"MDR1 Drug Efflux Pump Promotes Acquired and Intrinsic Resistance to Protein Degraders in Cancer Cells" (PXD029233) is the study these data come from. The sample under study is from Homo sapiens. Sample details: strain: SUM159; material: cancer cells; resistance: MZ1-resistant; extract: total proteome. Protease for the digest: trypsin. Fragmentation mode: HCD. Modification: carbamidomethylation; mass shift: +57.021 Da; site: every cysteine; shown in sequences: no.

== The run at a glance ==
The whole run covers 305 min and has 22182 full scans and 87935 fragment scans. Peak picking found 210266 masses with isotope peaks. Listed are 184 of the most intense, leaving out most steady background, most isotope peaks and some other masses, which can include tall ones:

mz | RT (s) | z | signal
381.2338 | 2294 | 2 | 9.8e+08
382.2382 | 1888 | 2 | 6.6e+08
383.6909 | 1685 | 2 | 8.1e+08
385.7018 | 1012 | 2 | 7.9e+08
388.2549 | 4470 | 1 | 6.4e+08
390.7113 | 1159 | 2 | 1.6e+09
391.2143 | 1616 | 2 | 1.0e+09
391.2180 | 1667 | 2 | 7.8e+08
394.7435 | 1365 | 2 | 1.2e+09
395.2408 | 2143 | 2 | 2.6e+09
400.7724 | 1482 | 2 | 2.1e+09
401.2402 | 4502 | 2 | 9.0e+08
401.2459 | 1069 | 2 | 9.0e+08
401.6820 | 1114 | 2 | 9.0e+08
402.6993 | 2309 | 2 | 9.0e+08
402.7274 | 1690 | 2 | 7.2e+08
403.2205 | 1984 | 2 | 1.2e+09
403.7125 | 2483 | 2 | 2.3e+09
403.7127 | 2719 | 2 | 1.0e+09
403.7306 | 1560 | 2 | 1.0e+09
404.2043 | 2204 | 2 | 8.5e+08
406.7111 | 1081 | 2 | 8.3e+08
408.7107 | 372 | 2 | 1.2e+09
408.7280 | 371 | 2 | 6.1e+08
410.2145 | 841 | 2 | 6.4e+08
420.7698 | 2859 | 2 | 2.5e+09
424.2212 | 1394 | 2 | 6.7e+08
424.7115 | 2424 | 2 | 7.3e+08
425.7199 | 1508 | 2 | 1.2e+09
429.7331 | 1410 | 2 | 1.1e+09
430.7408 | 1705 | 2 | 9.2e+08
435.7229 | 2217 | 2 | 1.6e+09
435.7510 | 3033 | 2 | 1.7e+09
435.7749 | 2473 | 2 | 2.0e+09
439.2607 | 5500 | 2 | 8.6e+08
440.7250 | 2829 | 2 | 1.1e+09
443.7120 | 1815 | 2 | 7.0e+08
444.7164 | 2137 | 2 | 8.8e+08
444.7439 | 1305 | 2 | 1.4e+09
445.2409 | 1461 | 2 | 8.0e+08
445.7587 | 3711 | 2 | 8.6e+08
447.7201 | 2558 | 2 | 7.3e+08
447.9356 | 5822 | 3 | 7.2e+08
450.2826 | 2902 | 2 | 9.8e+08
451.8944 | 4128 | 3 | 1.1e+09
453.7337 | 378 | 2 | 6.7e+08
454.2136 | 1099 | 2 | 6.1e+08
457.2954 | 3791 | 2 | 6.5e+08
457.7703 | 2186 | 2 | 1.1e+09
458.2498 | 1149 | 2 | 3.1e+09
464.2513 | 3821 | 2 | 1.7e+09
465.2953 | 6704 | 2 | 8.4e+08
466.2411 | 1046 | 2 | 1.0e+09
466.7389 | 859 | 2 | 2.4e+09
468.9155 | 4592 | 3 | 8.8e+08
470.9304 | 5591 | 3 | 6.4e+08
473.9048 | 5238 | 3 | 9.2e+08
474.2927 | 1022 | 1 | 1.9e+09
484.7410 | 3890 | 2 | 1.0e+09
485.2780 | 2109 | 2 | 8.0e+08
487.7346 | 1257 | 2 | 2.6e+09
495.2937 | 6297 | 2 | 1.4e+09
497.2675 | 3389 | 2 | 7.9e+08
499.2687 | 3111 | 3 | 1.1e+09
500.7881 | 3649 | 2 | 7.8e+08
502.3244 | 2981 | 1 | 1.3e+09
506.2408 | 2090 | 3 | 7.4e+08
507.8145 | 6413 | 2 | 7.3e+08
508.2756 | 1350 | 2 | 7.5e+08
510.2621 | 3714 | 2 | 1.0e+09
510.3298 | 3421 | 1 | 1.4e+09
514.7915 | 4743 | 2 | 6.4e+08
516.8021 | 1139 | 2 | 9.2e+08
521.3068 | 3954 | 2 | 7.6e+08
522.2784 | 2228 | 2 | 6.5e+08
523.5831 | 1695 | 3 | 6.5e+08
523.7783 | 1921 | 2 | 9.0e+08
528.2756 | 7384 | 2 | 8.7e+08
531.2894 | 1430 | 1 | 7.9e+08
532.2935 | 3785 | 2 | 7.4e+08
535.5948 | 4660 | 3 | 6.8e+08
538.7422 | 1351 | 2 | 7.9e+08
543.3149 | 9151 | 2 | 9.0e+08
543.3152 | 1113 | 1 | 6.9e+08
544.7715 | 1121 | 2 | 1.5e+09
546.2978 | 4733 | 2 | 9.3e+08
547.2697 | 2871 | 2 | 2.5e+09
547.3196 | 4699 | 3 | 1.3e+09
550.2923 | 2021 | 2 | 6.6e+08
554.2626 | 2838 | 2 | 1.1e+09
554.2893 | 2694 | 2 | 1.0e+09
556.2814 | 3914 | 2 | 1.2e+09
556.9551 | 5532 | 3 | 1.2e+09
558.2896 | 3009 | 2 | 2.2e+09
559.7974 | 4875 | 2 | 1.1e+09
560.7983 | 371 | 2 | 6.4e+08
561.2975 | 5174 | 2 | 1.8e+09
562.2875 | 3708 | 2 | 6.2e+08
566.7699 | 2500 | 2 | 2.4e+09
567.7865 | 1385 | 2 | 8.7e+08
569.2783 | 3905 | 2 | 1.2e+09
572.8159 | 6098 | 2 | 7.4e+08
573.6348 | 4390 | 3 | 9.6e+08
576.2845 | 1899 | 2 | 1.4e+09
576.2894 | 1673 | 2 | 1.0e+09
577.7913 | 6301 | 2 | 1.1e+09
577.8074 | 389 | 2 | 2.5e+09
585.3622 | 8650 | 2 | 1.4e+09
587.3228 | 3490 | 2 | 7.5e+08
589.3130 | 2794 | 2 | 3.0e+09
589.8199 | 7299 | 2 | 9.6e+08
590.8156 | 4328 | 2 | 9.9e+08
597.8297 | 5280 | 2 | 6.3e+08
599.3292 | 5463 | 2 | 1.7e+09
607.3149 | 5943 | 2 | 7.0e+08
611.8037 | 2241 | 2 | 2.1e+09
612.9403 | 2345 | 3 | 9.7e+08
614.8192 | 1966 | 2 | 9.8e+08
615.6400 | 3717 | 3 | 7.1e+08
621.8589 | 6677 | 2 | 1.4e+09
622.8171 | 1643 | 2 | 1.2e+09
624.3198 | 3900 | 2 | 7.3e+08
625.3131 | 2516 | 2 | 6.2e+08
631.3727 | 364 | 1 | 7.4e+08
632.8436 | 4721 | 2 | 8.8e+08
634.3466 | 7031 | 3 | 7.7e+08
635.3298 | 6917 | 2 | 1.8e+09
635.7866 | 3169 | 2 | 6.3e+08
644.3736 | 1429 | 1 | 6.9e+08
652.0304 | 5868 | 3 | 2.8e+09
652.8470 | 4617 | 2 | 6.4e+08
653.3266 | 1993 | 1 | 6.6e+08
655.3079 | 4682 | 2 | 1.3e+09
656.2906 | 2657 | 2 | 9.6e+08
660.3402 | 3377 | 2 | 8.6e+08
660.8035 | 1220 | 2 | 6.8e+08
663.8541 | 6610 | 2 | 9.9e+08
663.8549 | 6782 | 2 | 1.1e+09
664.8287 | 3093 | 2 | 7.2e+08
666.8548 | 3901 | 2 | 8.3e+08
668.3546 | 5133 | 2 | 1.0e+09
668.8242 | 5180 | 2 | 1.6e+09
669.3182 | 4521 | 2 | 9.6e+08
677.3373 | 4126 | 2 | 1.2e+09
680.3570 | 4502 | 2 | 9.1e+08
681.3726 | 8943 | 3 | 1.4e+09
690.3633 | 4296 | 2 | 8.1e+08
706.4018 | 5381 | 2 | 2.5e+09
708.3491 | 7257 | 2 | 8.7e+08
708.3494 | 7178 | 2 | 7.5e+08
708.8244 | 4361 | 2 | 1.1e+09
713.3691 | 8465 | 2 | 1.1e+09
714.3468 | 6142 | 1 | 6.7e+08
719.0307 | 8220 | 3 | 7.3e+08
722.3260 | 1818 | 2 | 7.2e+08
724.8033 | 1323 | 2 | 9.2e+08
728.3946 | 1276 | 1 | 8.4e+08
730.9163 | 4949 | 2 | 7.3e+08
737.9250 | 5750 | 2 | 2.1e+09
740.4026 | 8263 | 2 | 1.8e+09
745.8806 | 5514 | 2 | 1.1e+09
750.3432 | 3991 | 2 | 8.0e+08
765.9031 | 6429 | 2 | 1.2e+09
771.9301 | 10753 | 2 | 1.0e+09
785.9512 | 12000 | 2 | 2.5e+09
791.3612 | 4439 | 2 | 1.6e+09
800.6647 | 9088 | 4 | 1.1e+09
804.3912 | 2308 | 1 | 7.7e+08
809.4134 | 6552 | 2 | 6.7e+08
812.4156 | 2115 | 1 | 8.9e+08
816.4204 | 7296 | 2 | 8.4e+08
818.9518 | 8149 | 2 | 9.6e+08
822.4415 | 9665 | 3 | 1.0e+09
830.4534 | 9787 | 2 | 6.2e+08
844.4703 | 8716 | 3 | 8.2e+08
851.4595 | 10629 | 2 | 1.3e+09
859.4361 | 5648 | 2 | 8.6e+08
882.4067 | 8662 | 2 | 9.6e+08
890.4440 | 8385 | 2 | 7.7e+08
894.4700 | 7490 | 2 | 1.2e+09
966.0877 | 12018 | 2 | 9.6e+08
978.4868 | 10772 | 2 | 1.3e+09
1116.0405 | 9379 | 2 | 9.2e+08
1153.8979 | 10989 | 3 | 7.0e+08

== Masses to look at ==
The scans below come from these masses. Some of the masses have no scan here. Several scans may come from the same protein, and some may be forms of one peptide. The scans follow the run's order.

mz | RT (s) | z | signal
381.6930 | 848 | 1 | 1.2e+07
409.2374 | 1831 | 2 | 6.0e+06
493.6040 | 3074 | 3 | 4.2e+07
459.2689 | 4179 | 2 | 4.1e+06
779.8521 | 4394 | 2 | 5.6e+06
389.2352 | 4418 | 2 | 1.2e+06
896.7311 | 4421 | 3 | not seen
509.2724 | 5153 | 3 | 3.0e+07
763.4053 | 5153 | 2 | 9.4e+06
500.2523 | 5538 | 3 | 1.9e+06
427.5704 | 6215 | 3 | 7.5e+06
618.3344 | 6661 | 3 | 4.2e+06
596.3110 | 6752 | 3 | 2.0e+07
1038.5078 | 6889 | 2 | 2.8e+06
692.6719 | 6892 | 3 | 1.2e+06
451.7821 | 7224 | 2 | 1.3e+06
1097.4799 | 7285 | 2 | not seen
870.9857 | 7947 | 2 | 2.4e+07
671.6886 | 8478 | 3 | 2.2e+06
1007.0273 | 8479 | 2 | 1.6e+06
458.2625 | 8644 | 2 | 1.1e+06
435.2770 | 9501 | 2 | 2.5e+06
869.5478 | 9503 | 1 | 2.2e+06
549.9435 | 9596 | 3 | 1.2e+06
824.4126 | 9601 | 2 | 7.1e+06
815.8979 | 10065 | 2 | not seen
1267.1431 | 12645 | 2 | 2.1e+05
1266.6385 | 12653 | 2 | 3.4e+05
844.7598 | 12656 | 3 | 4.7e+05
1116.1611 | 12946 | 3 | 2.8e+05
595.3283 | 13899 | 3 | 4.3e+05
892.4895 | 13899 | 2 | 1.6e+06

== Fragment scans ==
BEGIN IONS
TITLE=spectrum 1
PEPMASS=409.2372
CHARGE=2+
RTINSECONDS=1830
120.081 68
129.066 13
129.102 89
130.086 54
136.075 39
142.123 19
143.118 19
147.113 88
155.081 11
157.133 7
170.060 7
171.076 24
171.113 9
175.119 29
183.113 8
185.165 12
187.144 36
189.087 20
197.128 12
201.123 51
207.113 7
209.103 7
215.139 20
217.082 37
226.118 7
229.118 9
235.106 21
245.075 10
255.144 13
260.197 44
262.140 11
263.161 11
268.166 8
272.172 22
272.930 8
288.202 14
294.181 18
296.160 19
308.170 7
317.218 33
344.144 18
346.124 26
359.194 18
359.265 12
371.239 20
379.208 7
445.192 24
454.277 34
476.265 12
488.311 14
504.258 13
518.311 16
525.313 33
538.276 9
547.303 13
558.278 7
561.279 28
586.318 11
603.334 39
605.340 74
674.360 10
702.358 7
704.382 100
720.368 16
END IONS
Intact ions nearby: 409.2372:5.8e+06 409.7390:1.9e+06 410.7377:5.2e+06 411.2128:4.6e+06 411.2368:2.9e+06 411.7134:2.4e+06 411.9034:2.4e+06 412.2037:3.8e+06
Marked peaks:
m/z 147.113: y1+
m/z 260.197: y2+
m/z 359.265: y3+
m/z 488.311: y4+
m/z 603.334: y5+
m/z 704.382: y6+
m/z 215.139: b2+
m/z 558.278: b5+
m/z 129.102: y1-H2O+
m/z 130.086: y1-NH3+
m/z 197.128: b2-H2O+
m/z 187.144: a2+
m/z 344.144: int(DEV)
m/z 346.124: int(TDE)
m/z 445.192: int(TDEV)
Candidate peptides:
#1 ITDEVLK 0.80
#2 ITVDELK 0.20
The evidence is split between these peptides.

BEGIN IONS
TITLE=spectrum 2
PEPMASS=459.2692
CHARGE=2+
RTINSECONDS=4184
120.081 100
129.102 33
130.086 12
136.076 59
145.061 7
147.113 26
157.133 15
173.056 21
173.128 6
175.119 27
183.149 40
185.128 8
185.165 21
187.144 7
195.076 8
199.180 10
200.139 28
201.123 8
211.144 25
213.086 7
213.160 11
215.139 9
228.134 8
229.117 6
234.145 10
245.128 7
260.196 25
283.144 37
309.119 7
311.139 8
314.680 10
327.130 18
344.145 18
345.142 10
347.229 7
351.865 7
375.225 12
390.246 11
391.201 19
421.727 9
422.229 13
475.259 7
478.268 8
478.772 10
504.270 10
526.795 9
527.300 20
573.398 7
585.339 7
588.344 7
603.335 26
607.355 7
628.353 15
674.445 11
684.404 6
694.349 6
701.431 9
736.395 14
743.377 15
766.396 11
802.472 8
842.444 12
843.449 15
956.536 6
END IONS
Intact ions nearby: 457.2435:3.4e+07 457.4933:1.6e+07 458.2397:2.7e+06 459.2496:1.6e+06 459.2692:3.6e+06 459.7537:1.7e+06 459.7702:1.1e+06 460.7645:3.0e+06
Marked peaks:
m/z 147.113: y1+
m/z 234.145: y2+
m/z 347.229: y3+
m/z 573.398: y5+
m/z 674.445: y6+
m/z 173.056: b2+
m/z 345.142: b4+
m/z 129.102: y1-H2O+
m/z 130.086: y1-NH3+
m/z 327.130: b4-H2O+
m/z 145.061: a2+
Candidate peptides:
#1 DGATLILSK 0.90

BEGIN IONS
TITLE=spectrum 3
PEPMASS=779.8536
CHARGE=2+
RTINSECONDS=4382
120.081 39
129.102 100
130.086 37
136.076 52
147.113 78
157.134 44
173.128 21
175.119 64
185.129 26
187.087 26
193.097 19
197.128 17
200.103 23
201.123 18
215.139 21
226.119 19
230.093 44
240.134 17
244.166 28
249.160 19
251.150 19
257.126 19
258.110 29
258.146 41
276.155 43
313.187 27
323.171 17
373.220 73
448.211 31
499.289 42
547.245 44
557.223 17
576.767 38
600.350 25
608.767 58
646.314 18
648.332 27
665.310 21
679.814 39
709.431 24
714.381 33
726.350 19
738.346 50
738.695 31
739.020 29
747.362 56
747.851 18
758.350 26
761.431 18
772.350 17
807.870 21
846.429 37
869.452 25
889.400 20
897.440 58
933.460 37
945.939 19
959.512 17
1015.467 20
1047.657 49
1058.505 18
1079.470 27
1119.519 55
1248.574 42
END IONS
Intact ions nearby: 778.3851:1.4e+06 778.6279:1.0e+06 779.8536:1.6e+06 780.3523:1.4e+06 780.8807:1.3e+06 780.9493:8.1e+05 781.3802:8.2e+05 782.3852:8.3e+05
Marked peaks:
m/z 147.113: y1+
m/z 276.155: y2+
m/z 1079.470: y9+
m/z 608.767: y10++
m/z 665.310: y11++
m/z 230.093: b1+
m/z 557.223: b8++
m/z 129.102: y1-H2O+
m/z 130.086: y1-NH3+
m/z 258.146: y2-H2O+
m/z 1015.467: y9-CH4SO+
m/z 576.767: y10-CH4SO++
m/z 747.851: precursor-CH4SO++
Candidate peptides:
#1 (+43.01)-WLHNEDQM(+15.99)AVEK 0.90

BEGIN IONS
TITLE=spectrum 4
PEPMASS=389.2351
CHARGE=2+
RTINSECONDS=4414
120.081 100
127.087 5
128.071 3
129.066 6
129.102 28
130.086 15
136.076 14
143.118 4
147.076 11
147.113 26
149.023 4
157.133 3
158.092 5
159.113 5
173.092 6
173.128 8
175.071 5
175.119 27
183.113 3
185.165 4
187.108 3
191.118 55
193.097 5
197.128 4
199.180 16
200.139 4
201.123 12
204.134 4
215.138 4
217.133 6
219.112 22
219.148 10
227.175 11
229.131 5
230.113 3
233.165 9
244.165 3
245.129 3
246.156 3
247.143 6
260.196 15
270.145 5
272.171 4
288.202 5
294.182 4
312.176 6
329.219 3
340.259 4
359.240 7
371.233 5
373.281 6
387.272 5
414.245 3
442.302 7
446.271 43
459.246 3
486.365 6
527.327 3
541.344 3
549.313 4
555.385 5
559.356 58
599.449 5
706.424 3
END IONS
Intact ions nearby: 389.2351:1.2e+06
Marked peaks:
m/z 175.119: y1+
m/z 246.156: y2+
m/z 359.240: y3+
m/z 446.271: y4+
m/z 559.356: y5+
m/z 706.424: y6+
m/z 219.112: b2+
m/z 158.092: y1-NH3+
m/z 229.131: y2-NH3+
m/z 541.344: y5-H2O+
m/z 191.118: a2+
m/z 173.128: int(LS-CO)
m/z 183.113: int(LS-H2O)
m/z 201.123: int(LS)
m/z 120.081: immonium F
Candidate peptides:
#1 AFLSLAR 0.99

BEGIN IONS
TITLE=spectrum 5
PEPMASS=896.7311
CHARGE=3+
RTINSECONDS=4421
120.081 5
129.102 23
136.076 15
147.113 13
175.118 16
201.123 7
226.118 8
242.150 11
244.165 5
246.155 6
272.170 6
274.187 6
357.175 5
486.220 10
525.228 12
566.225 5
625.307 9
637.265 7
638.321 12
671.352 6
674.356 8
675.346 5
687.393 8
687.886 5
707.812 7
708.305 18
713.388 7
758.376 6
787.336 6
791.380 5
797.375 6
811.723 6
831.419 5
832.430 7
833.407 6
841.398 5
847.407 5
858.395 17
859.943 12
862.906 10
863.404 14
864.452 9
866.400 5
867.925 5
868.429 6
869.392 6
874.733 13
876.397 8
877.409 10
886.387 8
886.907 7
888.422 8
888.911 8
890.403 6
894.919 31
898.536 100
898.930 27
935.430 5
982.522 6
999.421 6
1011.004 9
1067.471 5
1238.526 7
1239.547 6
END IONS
Marked peaks: nothing assigned
Candidate peptides: no reliable match

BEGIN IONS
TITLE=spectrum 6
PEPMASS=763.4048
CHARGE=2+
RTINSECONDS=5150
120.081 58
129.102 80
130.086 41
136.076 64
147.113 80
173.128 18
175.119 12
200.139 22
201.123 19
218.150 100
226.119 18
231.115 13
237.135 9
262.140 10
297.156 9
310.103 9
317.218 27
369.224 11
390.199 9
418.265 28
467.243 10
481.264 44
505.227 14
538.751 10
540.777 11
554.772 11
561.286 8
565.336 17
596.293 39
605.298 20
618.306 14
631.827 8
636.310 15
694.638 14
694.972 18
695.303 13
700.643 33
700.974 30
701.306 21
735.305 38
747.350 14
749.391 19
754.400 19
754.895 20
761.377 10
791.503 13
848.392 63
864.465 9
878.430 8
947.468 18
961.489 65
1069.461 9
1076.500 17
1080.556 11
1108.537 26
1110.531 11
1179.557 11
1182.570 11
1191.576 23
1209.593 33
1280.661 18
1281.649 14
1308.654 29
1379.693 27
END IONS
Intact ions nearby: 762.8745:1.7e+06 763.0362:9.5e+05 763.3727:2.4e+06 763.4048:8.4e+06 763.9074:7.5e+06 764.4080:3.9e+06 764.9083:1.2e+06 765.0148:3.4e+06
Marked peaks:
m/z 147.113: y1+
m/z 218.150: y2+
m/z 317.218: y3+
m/z 418.265: y4+
m/z 565.336: y5+
m/z 791.503: y7+
m/z 735.305: b6+
m/z 848.392: b7+
m/z 1108.537: b9+
m/z 554.772: b9++
m/z 1209.593: b10+
m/z 605.298: b10++
m/z 1308.654: b11+
m/z 1379.693: b12+
m/z 129.102: y1-H2O+
m/z 130.086: y1-NH3+
m/z 200.139: y2-H2O+
m/z 201.123: y2-NH3+
m/z 1191.576: b10-H2O+
m/z 596.293: b10-H2O++
m/z 1280.661: a11+
m/z 754.400: precursor-H2O++
m/z 754.895: precursor-NH3++
m/z 120.081: immonium F
m/z 136.076: immonium Y
Candidate peptides:
#1 YNREGDLLFTVAK 0.99

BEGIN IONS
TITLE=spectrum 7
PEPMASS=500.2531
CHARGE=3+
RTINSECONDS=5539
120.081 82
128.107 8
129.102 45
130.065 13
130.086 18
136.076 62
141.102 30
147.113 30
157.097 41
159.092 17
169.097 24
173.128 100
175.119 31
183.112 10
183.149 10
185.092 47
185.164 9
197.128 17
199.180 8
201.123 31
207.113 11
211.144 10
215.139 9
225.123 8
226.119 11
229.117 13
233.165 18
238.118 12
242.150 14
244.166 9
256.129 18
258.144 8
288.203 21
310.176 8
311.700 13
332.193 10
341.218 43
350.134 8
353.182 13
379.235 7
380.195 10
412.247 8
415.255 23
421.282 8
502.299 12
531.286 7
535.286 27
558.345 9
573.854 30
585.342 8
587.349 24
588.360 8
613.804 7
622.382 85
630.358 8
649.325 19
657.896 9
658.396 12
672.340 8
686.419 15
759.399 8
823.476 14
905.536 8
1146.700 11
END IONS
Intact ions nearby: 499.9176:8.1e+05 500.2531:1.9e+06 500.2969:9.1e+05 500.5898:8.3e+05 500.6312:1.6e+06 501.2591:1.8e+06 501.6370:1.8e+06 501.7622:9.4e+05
Marked peaks:
m/z 147.113: y1+
m/z 310.176: y2+
m/z 535.286: y4+
m/z 672.340: y5+
m/z 201.123: b2+
m/z 129.102: y1-H2O+
m/z 130.086: y1-NH3+
m/z 183.112: b2-H2O+
m/z 173.128: a2+
m/z 350.134: int(FSD)
m/z 120.081: immonium F
m/z 136.076: immonium Y
Candidate peptides:
#1 TVFSDYLHPQYK with an M+1 precursor 0.85
#2 another sequence or form 0.15

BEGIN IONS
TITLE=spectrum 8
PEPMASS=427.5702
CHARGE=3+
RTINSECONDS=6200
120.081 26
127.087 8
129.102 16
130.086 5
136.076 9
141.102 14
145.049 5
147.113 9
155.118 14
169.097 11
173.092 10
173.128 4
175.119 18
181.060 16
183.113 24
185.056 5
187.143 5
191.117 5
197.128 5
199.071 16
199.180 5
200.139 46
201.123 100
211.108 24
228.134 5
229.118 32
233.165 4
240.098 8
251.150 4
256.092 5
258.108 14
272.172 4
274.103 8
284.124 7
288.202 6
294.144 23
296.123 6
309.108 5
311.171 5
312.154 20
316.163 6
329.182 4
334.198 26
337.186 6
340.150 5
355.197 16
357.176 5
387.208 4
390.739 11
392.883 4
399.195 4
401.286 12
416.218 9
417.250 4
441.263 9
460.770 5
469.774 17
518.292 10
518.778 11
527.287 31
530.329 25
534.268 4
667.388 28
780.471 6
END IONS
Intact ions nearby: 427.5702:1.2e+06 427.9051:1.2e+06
Marked peaks:
m/z 175.119: y1+
m/z 288.202: y2+
m/z 401.286: y3+
m/z 530.329: y4+
m/z 667.388: y5+
m/z 334.198: y5++
m/z 780.471: y6+
m/z 390.739: y6++
m/z 441.263: y7++
m/z 469.774: y8++
m/z 527.287: y9++
m/z 228.134: b2+
m/z 460.770: y8-H2O++
m/z 518.778: y9-NH3++
m/z 211.108: b2-NH3+
m/z 200.139: a2+
m/z 256.092: int(N(+0.98)GT-H2O)
m/z 274.103: int(N(+0.98)GT)
Candidate peptides:
#1 NLN(+0.98)GTLHELLR 0.98

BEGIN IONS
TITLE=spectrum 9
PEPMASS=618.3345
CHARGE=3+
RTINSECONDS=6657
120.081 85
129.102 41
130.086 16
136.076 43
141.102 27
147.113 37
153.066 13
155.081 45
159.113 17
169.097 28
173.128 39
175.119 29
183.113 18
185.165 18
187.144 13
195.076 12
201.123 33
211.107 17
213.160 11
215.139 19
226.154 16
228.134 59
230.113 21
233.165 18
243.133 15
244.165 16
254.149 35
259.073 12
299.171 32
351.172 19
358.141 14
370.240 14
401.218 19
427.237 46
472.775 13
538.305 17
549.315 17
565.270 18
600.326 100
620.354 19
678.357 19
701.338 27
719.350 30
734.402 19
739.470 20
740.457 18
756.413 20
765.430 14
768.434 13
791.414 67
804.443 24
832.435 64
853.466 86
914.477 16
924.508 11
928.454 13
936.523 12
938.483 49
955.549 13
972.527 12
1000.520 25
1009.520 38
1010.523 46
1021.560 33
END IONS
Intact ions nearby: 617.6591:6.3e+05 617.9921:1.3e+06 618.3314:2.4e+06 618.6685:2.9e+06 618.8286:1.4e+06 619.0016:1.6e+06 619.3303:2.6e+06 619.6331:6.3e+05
Marked peaks:
m/z 175.119: y1+
m/z 600.326: y5+
m/z 756.413: y7+
m/z 853.466: y8+
m/z 427.237: y8++
m/z 924.508: y9+
m/z 1021.560: y10+
m/z 719.350: b7+
m/z 832.435: b8+
m/z 1000.520: b10+
m/z 701.338: b7-H2O+
m/z 351.172: b7-H2O++
m/z 768.434: b8-CH4SO+
m/z 936.523: b10-CH4SO+
m/z 804.443: a8+
m/z 972.527: a10+
m/z 228.134: int(AGV)
m/z 254.149: int(PGV)
Candidate peptides:
#1 RTM(+15.99)AGVSLPAPGVPAWAR 0.90

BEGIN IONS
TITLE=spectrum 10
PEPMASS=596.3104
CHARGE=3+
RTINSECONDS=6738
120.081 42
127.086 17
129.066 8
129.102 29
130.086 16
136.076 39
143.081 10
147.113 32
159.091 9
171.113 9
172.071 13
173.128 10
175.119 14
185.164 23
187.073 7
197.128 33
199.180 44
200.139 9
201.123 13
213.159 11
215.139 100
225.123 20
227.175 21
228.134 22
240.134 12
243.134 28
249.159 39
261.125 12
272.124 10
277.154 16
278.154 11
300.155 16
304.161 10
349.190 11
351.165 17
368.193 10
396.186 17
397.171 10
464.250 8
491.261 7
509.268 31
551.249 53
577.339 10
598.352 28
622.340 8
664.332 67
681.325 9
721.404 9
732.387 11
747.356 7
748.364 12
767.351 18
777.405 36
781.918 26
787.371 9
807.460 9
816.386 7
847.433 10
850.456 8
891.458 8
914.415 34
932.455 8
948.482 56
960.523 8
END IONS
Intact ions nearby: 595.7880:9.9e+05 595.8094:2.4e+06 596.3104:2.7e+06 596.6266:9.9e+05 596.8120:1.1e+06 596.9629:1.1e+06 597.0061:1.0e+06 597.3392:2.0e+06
Marked peaks:
m/z 147.113: y1+
m/z 225.123: y4++
m/z 577.339: y5+
m/z 850.456: y7+
m/z 243.134: b2+
m/z 721.404: b6+
m/z 129.102: y1-H2O+
m/z 130.086: y1-NH3+
m/z 215.139: a2+
Candidate peptides:
#1 LEDHLLAGSCLKQSSK with an M+1 precursor 0.45
#2 another sequence or form 0.55

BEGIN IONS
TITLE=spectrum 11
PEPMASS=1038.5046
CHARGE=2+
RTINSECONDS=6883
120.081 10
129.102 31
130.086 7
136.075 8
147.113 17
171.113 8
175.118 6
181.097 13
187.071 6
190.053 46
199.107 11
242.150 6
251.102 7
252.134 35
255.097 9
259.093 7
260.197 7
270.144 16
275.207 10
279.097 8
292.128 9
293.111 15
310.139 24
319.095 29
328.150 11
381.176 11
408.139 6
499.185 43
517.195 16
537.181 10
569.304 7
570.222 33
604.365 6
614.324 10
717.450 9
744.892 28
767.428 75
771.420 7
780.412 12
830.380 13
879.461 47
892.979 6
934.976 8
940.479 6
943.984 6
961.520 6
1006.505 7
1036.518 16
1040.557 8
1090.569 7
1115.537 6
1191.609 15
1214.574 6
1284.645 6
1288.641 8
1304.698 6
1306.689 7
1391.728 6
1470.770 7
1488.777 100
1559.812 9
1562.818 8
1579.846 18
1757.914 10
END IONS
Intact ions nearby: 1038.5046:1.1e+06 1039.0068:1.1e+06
Marked peaks:
m/z 147.113: y1+
m/z 275.207: y2+
m/z 604.365: y5+
m/z 717.450: y6+
m/z 961.520: y8+
m/z 1090.569: y9+
m/z 1191.609: y10+
m/z 1304.698: y11+
m/z 1391.728: y12+
m/z 1488.777: y13+
m/z 744.892: y13++
m/z 1559.812: y14+
m/z 780.412: y14++
m/z 1757.914: y16+
m/z 879.461: y16++
m/z 943.984: y17++
m/z 190.053: b1+
m/z 319.095: b2+
m/z 517.195: b4+
m/z 129.102: y1-H2O+
m/z 130.086: y1-NH3+
m/z 1470.770: y13-H2O+
m/z 934.976: y17-H2O++
m/z 255.097: b2-CH4SO+
m/z 499.185: b4-H2O+
m/z 570.222: b5-H2O+
m/z 1006.505: precursor-CH4SO++
m/z 171.113: int(PT-CO)
m/z 181.097: int(PT-H2O)
m/z 199.107: int(PT)
m/z 252.134: int(PTA-H2O)
m/z 259.093: int(EE)
m/z 270.144: int(PTA)
m/z 310.139: int(EPT-H2O)
m/z 328.150: int(EPT)
Candidate peptides:
#1 (+42.01)-M(+15.99)EPTAPSLTEEDLTEVKK 0.99

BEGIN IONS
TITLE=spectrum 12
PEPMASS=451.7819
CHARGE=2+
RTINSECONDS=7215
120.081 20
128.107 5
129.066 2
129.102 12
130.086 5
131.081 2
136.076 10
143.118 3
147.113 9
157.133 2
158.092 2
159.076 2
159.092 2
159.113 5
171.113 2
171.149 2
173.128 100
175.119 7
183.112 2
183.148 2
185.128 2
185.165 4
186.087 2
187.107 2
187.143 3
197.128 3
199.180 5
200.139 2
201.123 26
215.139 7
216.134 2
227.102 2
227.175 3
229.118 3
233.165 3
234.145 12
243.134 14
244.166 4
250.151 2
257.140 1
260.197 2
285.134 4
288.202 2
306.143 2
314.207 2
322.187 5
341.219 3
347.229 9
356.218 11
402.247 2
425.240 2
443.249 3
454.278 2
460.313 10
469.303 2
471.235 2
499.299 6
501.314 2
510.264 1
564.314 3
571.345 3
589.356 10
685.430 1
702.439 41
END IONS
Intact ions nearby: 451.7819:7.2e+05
Marked peaks:
m/z 147.113: y1+
m/z 234.145: y2+
m/z 347.229: y3+
m/z 460.313: y4+
m/z 589.356: y5+
m/z 702.439: y6+
m/z 201.123: b2+
m/z 314.207: b3+
m/z 443.249: b4+
m/z 129.102: y1-H2O+
m/z 130.086: y1-NH3+
m/z 216.134: y2-H2O+
m/z 571.345: y5-H2O+
m/z 183.112: b2-H2O+
m/z 425.240: b4-H2O+
m/z 173.128: a2+
m/z 199.180: int(IL-CO)
m/z 215.139: int(LE-CO)
m/z 227.175: int(IL)
m/z 243.134: int(LE)
m/z 356.218: int(ILE)
m/z 469.303: int(ILEI)
Candidate peptides:
#1 SILEILSK 0.99

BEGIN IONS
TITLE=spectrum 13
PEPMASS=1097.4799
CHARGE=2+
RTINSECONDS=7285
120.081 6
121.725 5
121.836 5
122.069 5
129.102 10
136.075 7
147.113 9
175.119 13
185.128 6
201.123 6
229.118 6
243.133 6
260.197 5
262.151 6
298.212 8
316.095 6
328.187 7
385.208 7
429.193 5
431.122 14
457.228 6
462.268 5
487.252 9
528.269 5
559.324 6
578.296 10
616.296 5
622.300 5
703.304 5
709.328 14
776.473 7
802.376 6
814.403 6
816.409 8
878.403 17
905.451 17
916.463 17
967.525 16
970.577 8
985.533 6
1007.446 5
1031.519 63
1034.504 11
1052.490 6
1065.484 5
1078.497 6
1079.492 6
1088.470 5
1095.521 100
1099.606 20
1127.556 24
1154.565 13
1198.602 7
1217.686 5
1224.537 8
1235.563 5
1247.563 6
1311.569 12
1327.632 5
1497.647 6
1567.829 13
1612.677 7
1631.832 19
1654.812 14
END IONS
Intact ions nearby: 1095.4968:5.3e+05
Marked peaks:
m/z 175.119: y1+
m/z 262.151: y2+
m/z 462.268: y4+
m/z 622.300: y5+
m/z 709.328: y6+
m/z 905.451: y8+
m/z 1052.490: y9+
m/z 1224.537: y11+
m/z 1311.569: y12+
m/z 1497.647: y13+
m/z 1612.677: y14+
m/z 1247.563: y12-CH4SO+
m/z 1065.484: precursor-CH4SO++
m/z 1088.470: precursor-H2O++
Candidate peptides:
#1 AENGPIDWSGDM(+15.99)PVSCSLSR 0.99

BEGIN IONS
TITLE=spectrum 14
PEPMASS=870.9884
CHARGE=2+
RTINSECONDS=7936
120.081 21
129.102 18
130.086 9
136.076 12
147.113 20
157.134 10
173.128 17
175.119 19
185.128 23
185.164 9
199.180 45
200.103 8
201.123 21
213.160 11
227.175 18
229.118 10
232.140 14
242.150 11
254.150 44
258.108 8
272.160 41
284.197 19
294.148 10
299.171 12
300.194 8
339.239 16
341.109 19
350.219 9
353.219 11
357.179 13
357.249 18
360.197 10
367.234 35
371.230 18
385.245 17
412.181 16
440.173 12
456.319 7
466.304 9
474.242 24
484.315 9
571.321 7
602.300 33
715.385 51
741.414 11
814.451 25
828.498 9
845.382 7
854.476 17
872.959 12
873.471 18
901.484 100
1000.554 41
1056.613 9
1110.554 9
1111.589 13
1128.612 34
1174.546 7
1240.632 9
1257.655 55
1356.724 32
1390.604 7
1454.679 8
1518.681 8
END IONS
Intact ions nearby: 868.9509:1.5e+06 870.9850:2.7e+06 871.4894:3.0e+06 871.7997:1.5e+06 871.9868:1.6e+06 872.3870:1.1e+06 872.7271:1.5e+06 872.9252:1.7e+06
Marked peaks:
m/z 175.119: y1+
m/z 232.140: y2+
m/z 360.197: y3+
m/z 474.242: y4+
m/z 602.300: y5+
m/z 715.385: y6+
m/z 814.451: y7+
m/z 901.484: y8+
m/z 1000.554: y9+
m/z 1128.612: y10+
m/z 1257.655: y11+
m/z 1356.724: y12+
m/z 185.128: b2+
m/z 272.160: b3+
m/z 385.245: b4+
m/z 484.315: b5+
m/z 741.414: b7+
m/z 1111.589: y10-NH3+
m/z 1240.632: y11-NH3+
m/z 254.150: b3-H2O+
m/z 367.234: b4-H2O+
m/z 466.304: b5-H2O+
m/z 157.134: a2+
m/z 357.249: a4+
m/z 456.319: a5+
m/z 173.128: int(SI-CO)
m/z 185.164: int(IV-CO)
m/z 201.123: int(SI)
m/z 213.160: int(IV)
m/z 229.118: int(VE)
m/z 242.150: int(LQ)
m/z 258.108: int(EQ)
m/z 300.194: int(SIV)
m/z 357.179: int(VEQ)
m/z 371.230: int(ASIV)
Candidate peptides:
#1 LASIVEQVSVLQNQGR 0.99

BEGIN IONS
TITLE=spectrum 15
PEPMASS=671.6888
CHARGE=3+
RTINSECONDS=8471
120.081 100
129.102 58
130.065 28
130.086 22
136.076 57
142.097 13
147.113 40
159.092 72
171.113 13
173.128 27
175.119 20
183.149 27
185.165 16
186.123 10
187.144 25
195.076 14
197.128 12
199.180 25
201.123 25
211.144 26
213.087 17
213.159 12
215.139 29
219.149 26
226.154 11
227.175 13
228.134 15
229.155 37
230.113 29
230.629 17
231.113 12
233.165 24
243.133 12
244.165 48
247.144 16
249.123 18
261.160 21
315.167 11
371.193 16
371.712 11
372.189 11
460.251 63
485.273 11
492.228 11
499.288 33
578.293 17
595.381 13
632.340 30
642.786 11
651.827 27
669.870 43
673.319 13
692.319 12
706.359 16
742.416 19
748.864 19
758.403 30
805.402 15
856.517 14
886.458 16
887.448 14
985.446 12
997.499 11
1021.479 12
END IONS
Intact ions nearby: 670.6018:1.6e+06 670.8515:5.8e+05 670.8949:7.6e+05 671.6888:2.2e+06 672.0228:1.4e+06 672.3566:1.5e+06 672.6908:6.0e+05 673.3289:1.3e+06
Marked peaks:
m/z 147.113: y1+
m/z 244.165: y2+
m/z 499.288: y5+
m/z 758.403: y8+
m/z 886.458: y9+
m/z 211.144: b2+
m/z 595.381: b6+
m/z 742.416: b7+
m/z 129.102: y1-H2O+
m/z 130.086: y1-NH3+
m/z 226.154: y2-H2O+
m/z 371.193: y8-NH3++
m/z 997.499: y10-NH3+
m/z 183.149: a2+
m/z 159.092: immonium W
Candidate peptides:
#1 PLLTGLM(+15.99)WAQQGTTPGTPK 0.90

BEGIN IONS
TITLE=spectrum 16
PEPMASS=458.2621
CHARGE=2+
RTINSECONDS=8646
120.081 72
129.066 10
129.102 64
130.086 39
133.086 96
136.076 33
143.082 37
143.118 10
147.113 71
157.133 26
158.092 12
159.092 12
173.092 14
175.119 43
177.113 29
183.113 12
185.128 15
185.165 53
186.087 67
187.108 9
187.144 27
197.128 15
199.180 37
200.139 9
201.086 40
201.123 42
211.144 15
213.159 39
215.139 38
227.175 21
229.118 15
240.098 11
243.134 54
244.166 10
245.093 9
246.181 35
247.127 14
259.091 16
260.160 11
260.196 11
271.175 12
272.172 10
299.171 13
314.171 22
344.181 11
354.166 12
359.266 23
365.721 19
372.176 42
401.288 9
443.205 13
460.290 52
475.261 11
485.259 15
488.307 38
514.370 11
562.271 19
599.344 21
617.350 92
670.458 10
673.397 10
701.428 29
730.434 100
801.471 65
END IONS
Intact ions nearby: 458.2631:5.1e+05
Marked peaks:
m/z 147.113: y1+
m/z 246.181: y2+
m/z 359.266: y3+
m/z 488.307: y4+
m/z 617.350: y5+
m/z 730.434: y6+
m/z 365.721: y6++
m/z 801.471: y7+
m/z 186.087: b2+
m/z 299.171: b3+
m/z 129.102: y1-H2O+
m/z 130.086: y1-NH3+
m/z 599.344: y5-H2O+
m/z 158.092: a2+
m/z 271.175: a3+
m/z 314.171: int(ALE)
m/z 354.166: int(LEE-H2O)
m/z 372.176: int(LEE)
m/z 485.259: int(LEEL)
Candidate peptides:
#1 (+43.01)-AALEELVK 0.85
#2 another sequence or form 0.15

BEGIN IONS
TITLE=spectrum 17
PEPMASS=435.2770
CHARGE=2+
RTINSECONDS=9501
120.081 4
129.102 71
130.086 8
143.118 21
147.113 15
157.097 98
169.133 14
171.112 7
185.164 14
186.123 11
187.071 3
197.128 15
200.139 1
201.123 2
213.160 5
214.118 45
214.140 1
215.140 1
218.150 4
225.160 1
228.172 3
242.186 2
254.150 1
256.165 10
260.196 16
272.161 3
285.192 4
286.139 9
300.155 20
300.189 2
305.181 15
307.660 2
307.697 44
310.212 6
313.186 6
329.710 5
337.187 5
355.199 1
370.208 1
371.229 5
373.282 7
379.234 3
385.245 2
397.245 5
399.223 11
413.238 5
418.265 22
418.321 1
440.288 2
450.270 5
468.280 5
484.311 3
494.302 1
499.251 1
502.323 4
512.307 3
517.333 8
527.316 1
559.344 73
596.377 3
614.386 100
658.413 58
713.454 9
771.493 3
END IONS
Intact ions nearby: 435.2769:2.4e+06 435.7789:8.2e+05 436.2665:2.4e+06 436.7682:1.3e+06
Marked peaks:
m/z 147.113: y1+
m/z 218.150: y2+
m/z 305.181: y3+
m/z 418.265: y4+
m/z 517.333: y5+
m/z 614.386: y6+
m/z 307.697: y6++
m/z 713.454: y7+
m/z 157.097: b1+
m/z 256.165: b2+
m/z 130.086: y1-NH3+
m/z 200.139: y2-H2O+
m/z 201.123: y2-NH3+
m/z 596.377: y6-H2O+
m/z 129.102: a1+
m/z 228.172: a2+
m/z 169.133: int(VP-CO)
m/z 185.164: int(VL-CO)
m/z 197.128: int(VP)
m/z 213.160: int(VL)
m/z 254.150: int(LSA-H2O)
m/z 272.161: int(LSA)
m/z 300.189: int(VLS)
m/z 310.212: int(PVL)
m/z 371.229: int(VLSA)
m/z 397.245: int(PVLS)
m/z 468.280: int(PVLSA)
Candidate peptides:
#1 (+43.01)-LVPVLSAK 0.90

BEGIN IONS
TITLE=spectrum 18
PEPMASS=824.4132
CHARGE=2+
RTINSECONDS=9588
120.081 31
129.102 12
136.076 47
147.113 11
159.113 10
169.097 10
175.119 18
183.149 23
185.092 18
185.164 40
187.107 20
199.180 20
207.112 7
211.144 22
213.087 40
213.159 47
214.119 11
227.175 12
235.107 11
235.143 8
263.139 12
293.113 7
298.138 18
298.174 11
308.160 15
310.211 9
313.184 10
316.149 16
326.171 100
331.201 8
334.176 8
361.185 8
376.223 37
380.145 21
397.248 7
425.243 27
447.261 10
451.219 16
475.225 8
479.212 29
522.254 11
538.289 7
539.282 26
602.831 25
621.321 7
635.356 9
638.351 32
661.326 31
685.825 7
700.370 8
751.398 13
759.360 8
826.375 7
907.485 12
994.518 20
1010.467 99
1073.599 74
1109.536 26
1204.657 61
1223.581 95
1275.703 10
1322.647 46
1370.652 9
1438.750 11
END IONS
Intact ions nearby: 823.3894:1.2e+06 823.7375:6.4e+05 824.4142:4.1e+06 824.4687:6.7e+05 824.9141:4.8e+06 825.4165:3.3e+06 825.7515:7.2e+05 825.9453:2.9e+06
Marked peaks:
m/z 175.119: y1+
m/z 361.185: y3+
m/z 475.225: y4+
m/z 661.326: y6+
m/z 1010.467: y8+
m/z 1109.536: y9+
m/z 1223.581: y10+
m/z 1322.647: y11+
m/z 213.087: b2+
m/z 326.171: b3+
m/z 425.243: b4+
m/z 539.282: b5+
m/z 638.351: b6+
m/z 308.160: b3-H2O+
m/z 522.254: b5-NH3+
m/z 621.321: b6-NH3+
m/z 185.092: a2+
m/z 298.174: a3+
m/z 159.113: int(SV-CO)
m/z 169.097: int(SV-H2O)
m/z 183.149: int(PI-CO)
m/z 185.164: int(IV-CO)
m/z 187.107: int(SV)
m/z 211.144: int(PI)
m/z 213.159: int(IV)
m/z 214.119: int(VN)
m/z 310.211: int(PIV)
m/z 313.184: int(VNV)
m/z 136.076: immonium Y
Candidate peptides:
#1 DPIVNVWYSVNGER 0.99

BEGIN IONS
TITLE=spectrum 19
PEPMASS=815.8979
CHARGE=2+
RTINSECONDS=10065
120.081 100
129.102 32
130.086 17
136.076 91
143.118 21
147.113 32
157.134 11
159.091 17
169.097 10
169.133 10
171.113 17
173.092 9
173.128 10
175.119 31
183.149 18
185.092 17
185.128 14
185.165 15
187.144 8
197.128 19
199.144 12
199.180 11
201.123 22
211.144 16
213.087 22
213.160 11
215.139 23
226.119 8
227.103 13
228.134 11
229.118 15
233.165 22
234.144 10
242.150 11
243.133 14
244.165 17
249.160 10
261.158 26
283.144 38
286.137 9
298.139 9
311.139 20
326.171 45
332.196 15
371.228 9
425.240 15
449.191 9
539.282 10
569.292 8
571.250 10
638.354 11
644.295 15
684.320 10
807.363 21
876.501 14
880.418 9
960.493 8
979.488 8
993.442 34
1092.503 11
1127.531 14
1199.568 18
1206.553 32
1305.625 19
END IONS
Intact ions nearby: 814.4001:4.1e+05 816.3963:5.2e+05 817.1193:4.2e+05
Against scan 18, the neutral mass is about 17.03 Da lighter. The peaks in common include scan 18's b2+, b3+, b4+, b5+, b6+ and y1+. Moved by the same mass: scan 18's y6+ to 644.295, y8+ to 993.442, y9+ to 1092.503, y10+ to 1206.553, y11+ to 1305.625.
Marked peaks:
m/z 175.119: y1+
m/z 644.295: y6+
m/z 807.363: y7+
m/z 993.442: y8+
m/z 1092.503: y9+
m/z 1206.553: y10+
m/z 1305.625: y11+
m/z 213.087: b2+
m/z 326.171: b3+
m/z 425.240: b4+
m/z 539.282: b5+
m/z 638.354: b6+
m/z 185.092: a2+
m/z 136.076: immonium Y
m/z 159.091: immonium W
Candidate peptides:
#1 DPIVNVWYSVN(-17.03)GER 0.70
#2 another sequence or form 0.30

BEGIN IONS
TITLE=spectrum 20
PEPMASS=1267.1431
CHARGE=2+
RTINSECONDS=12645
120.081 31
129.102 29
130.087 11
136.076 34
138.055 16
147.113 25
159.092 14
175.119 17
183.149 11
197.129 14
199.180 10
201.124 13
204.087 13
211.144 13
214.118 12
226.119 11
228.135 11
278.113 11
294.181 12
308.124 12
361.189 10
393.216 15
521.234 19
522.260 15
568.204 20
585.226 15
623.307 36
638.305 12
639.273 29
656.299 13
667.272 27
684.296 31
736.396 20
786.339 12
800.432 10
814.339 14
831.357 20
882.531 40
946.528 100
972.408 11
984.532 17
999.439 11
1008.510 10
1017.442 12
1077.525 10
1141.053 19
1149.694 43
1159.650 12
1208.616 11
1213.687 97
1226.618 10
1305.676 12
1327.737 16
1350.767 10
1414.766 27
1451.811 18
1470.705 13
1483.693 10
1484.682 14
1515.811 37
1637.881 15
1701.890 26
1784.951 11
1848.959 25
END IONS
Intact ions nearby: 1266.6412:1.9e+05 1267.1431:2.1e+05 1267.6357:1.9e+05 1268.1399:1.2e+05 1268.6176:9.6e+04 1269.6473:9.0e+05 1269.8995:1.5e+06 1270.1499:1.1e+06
Marked peaks:
m/z 147.113: y1+
m/z 393.216: y3+
m/z 522.260: y4+
m/z 623.307: y5+
m/z 736.396: y6+
m/z 946.528: y8+
m/z 1213.687: y11+
m/z 1327.737: y12+
m/z 1414.766: y13+
m/z 1515.811: y14+
m/z 1701.890: y15+
m/z 1848.959: y16+
m/z 308.124: b3+
m/z 585.226: b5+
m/z 684.296: b6+
m/z 1017.442: b8+
m/z 129.102: y1-H2O+
m/z 130.087: y1-NH3+
m/z 882.531: y8-CH4SO+
m/z 1149.694: y11-CH4SO+
m/z 1350.767: y13-CH4SO+
m/z 1451.811: y14-CH4SO+
m/z 1637.881: y15-CH4SO+
m/z 1784.951: y16-CH4SO+
m/z 568.204: b5-NH3+
m/z 667.272: b6-NH3+
m/z 814.339: b7-NH3+
m/z 999.439: b8-H2O+
m/z 183.149: int(LP-CO)
m/z 211.144: int(LP)
m/z 214.118: int(NV)
m/z 278.113: int(YN)
m/z 361.189: int(NVF)
m/z 120.081: immonium F
m/z 136.076: immonium Y
m/z 159.092: immonium W
Candidate peptides:
#1 YGSYNVFWTSNPGLPLLTEM(+15.99)VK with an M+1 precursor 0.99

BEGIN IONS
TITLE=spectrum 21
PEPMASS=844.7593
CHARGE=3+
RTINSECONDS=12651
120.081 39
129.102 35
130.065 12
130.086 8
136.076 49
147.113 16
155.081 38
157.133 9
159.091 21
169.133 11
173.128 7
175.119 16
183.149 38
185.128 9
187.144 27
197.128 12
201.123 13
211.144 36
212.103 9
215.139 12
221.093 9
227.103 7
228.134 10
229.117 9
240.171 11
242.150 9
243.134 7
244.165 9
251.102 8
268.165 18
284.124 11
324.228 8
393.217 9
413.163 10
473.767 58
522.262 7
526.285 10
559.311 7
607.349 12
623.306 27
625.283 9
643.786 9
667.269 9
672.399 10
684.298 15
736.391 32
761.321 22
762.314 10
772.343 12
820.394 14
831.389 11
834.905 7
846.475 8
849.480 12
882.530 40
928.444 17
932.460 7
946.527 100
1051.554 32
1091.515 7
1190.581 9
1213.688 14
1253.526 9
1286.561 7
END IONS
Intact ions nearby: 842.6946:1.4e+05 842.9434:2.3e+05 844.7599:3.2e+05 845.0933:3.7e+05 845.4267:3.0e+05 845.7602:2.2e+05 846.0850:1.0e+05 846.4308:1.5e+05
Marked peaks:
m/z 147.113: y1+
m/z 393.217: y3+
m/z 522.262: y4+
m/z 623.306: y5+
m/z 736.391: y6+
m/z 849.480: y7+
m/z 946.527: y8+
m/z 473.767: y8++
m/z 1213.688: y11+
m/z 607.349: y11++
m/z 221.093: b2+
m/z 684.298: b6+
m/z 129.102: y1-H2O+
m/z 130.086: y1-NH3+
m/z 559.311: y5-CH4SO+
m/z 882.530: y8-CH4SO+
m/z 667.269: b6-NH3+
m/z 268.165: int(PGL)
m/z 324.228: int(LPL)
m/z 120.081: immonium F
m/z 136.076: immonium Y
m/z 159.091: immonium W
Candidate peptides:
#1 YGSYNVFWTSNPGLPLLTEM(+15.99)VK 0.90

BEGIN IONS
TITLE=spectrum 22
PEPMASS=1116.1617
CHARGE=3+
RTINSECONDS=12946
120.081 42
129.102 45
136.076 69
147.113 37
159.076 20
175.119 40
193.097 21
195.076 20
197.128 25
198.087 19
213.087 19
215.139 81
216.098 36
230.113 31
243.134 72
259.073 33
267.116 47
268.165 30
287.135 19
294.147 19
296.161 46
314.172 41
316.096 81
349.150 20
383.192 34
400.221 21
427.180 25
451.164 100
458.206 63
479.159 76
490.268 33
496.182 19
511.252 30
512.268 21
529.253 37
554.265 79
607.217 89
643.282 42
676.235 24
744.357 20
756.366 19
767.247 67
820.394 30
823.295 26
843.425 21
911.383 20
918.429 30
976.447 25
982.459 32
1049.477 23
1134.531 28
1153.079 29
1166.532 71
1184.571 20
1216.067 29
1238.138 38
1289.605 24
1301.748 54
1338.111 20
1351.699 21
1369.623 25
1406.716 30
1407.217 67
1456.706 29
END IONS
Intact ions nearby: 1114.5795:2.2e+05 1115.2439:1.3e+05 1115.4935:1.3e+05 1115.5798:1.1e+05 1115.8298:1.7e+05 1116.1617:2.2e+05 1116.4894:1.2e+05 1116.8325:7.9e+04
Marked peaks:
m/z 147.113: y1+
m/z 294.147: y2+
m/z 554.265: y4+
m/z 911.383: y7+
m/z 918.429: y15++
m/z 1049.477: y17++
m/z 1166.532: y19++
m/z 1216.067: y20++
m/z 1289.605: y21++
m/z 1369.623: y22++
m/z 129.102: y1-H2O+
m/z 490.268: y4-CH4SO+
m/z 1134.531: y19-CH4SO++
m/z 120.081: immonium F
m/z 136.076: immonium Y
Candidate peptides:
#1 QMGYQCFVSFFDLRDPSQIDNNEPYM(+15.99)K with an M+1 precursor 0.80
#2 another sequence or form 0.20

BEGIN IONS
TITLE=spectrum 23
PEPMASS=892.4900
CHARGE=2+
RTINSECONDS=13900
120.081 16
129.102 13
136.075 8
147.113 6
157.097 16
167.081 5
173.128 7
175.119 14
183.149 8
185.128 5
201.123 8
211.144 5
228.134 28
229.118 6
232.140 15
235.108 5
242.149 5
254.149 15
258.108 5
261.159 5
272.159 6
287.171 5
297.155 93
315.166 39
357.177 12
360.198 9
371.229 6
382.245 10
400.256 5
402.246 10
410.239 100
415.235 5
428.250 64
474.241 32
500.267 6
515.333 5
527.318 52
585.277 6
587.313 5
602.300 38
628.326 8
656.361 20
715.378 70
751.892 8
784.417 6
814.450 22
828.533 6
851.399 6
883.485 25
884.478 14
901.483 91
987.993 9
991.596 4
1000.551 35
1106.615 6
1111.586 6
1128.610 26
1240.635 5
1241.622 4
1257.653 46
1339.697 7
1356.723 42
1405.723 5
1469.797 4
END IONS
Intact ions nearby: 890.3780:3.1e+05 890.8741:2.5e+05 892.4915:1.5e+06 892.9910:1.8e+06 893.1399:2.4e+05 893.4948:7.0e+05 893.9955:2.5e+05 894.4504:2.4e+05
Relative to scan 14, the neutral mass is about 43.00 Da heavier. Recurring here: that scan's y5+, y6+, y7+, y8+, y9+, y10+, y11+ and y12+. Shifted by that mass: that scan's b2+ to 228.134, b3+ to 315.166, b4+ to 428.250, b5+ to 527.318, b7+ to 784.417.
Marked peaks:
m/z 175.119: y1+
m/z 232.140: y2+
m/z 360.198: y3+
m/z 474.241: y4+
m/z 602.300: y5+
m/z 715.378: y6+
m/z 814.450: y7+
m/z 901.483: y8+
m/z 1000.551: y9+
m/z 1128.610: y10+
m/z 1257.653: y11+
m/z 1356.723: y12+
m/z 1469.797: y13+
m/z 157.097: b1+
m/z 228.134: b2+
m/z 315.166: b3+
m/z 428.250: b4+
m/z 527.318: b5+
m/z 656.361: b6+
m/z 784.417: b7+
m/z 883.485: b8+
m/z 585.277: y5-NH3+
m/z 1111.586: y10-NH3+
m/z 1240.635: y11-NH3+
m/z 1339.697: y12-NH3+
m/z 297.155: b3-H2O+
m/z 410.239: b4-H2O+
m/z 129.102: a1+
m/z 287.171: a3+
m/z 400.256: a4+
m/z 173.128: int(SI-CO)
m/z 201.123: int(SI)
m/z 229.118: int(VE)
m/z 242.149: int(LQ)
m/z 254.149: int(ASI-H2O)
m/z 258.108: int(EQ)
m/z 272.159: int(ASI)
m/z 357.177: int(VEQ)
m/z 371.229: int(ASIV)
Candidate peptides:
#1 (+43.01)-LASIVEQVSVLQNQGR 0.90

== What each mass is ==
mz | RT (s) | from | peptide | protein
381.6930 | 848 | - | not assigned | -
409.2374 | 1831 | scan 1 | ITDEVLK (uncertain) | BCL10, if the peptide is right
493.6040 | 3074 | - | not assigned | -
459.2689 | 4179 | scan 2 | DGATLILSK | PLXNB2
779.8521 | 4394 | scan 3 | (+43.01)-WLHNEDQM(+15.99)AVEK | TALDO1
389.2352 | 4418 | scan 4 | AFLSLAR | ATM
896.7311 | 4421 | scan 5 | not assigned | -
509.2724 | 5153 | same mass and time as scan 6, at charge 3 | YNREGDLLFTVAK | EIF3I
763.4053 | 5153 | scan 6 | YNREGDLLFTVAK | EIF3I
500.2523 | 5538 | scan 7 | TVFSDYLHPQYK with an M+1 precursor | CCPG1
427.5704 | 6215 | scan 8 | NLN(+0.98)GTLHELLR | ALDH18A1
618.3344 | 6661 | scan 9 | RTM(+15.99)AGVSLPAPGVPAWAR | MEA1
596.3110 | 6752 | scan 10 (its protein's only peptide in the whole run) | LEDHLLAGSCLKQSSK with an M+1 precursor (only a guess) | SETX, if the peptide is right (rests on one peptide)
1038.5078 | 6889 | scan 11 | (+42.01)-M(+15.99)EPTAPSLTEEDLTEVKK | BCL10
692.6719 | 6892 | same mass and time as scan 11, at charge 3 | (+42.01)-M(+15.99)EPTAPSLTEEDLTEVKK | BCL10
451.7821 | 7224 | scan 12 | SILEILSK | ATM
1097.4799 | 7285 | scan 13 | AENGPIDWSGDM(+15.99)PVSCSLSR | TBK1
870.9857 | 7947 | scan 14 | LASIVEQVSVLQNQGR | ALDH18A1
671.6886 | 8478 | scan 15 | PLLTGLM(+15.99)WAQQGTTPGTPK | MOGS
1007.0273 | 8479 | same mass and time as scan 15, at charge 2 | PLLTGLM(+15.99)WAQQGTTPGTPK | MOGS
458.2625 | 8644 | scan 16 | (+43.01)-AALEELVK | HARS1
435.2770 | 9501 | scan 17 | (+43.01)-LVPVLSAK | TALDO1
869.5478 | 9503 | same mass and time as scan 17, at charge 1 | (+43.01)-LVPVLSAK | TALDO1
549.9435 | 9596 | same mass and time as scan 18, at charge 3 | DPIVNVWYSVNGER | EIF3I
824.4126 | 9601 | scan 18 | DPIVNVWYSVNGER | EIF3I
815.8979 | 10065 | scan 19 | DPIVNVWYSVN(-17.03)GER (uncertain) | EIF3I, if the peptide is right
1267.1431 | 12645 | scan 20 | YGSYNVFWTSNPGLPLLTEM(+15.99)VK with an M+1 precursor | MOGS
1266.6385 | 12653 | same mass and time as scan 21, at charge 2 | YGSYNVFWTSNPGLPLLTEM(+15.99)VK | MOGS
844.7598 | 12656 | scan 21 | YGSYNVFWTSNPGLPLLTEM(+15.99)VK | MOGS
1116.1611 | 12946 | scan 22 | QMGYQCFVSFFDLRDPSQIDNNEPYM(+15.99)K with an M+1 precursor (uncertain) | EIF3I, if the peptide is right
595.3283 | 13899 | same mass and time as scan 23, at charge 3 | (+43.01)-LASIVEQVSVLQNQGR | ALDH18A1
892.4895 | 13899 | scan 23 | (+43.01)-LASIVEQVSVLQNQGR | ALDH18A1

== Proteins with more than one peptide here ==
- Scans 3 and 17: 2 peptides of Transaldolase (TALDO1, P37837). These scans cover residues 270-277 and 296-307 of its 337 residues.
- Scans 4 and 12: 2 peptides of Serine-protein kinase ATM (ATM, Q13315). These scans cover residues 1403-1410 and 2386-2392 of its 3056 residues.
- Scans 6 and 18: 2 peptides of Eukaryotic translation initiation factor 3 subunit I (EIF3I, Q13347). These scans cover residues 18-44 of its 325 residues. Scans 19 and 22 may belong here too.
- Scans 8, 14 and 23: 2 peptides of Delta-1-pyrroline-5-carboxylate synthase (ALDH18A1, P54886). These scans cover residues 95-110 and 202-212 of its 795 residues.
- Scans 15, 20 and 21: 2 peptides of Mannosyl-oligosaccharide glucosidase (MOGS, Q13724). These scans cover residues 114-132 and 257-278 of its 837 residues.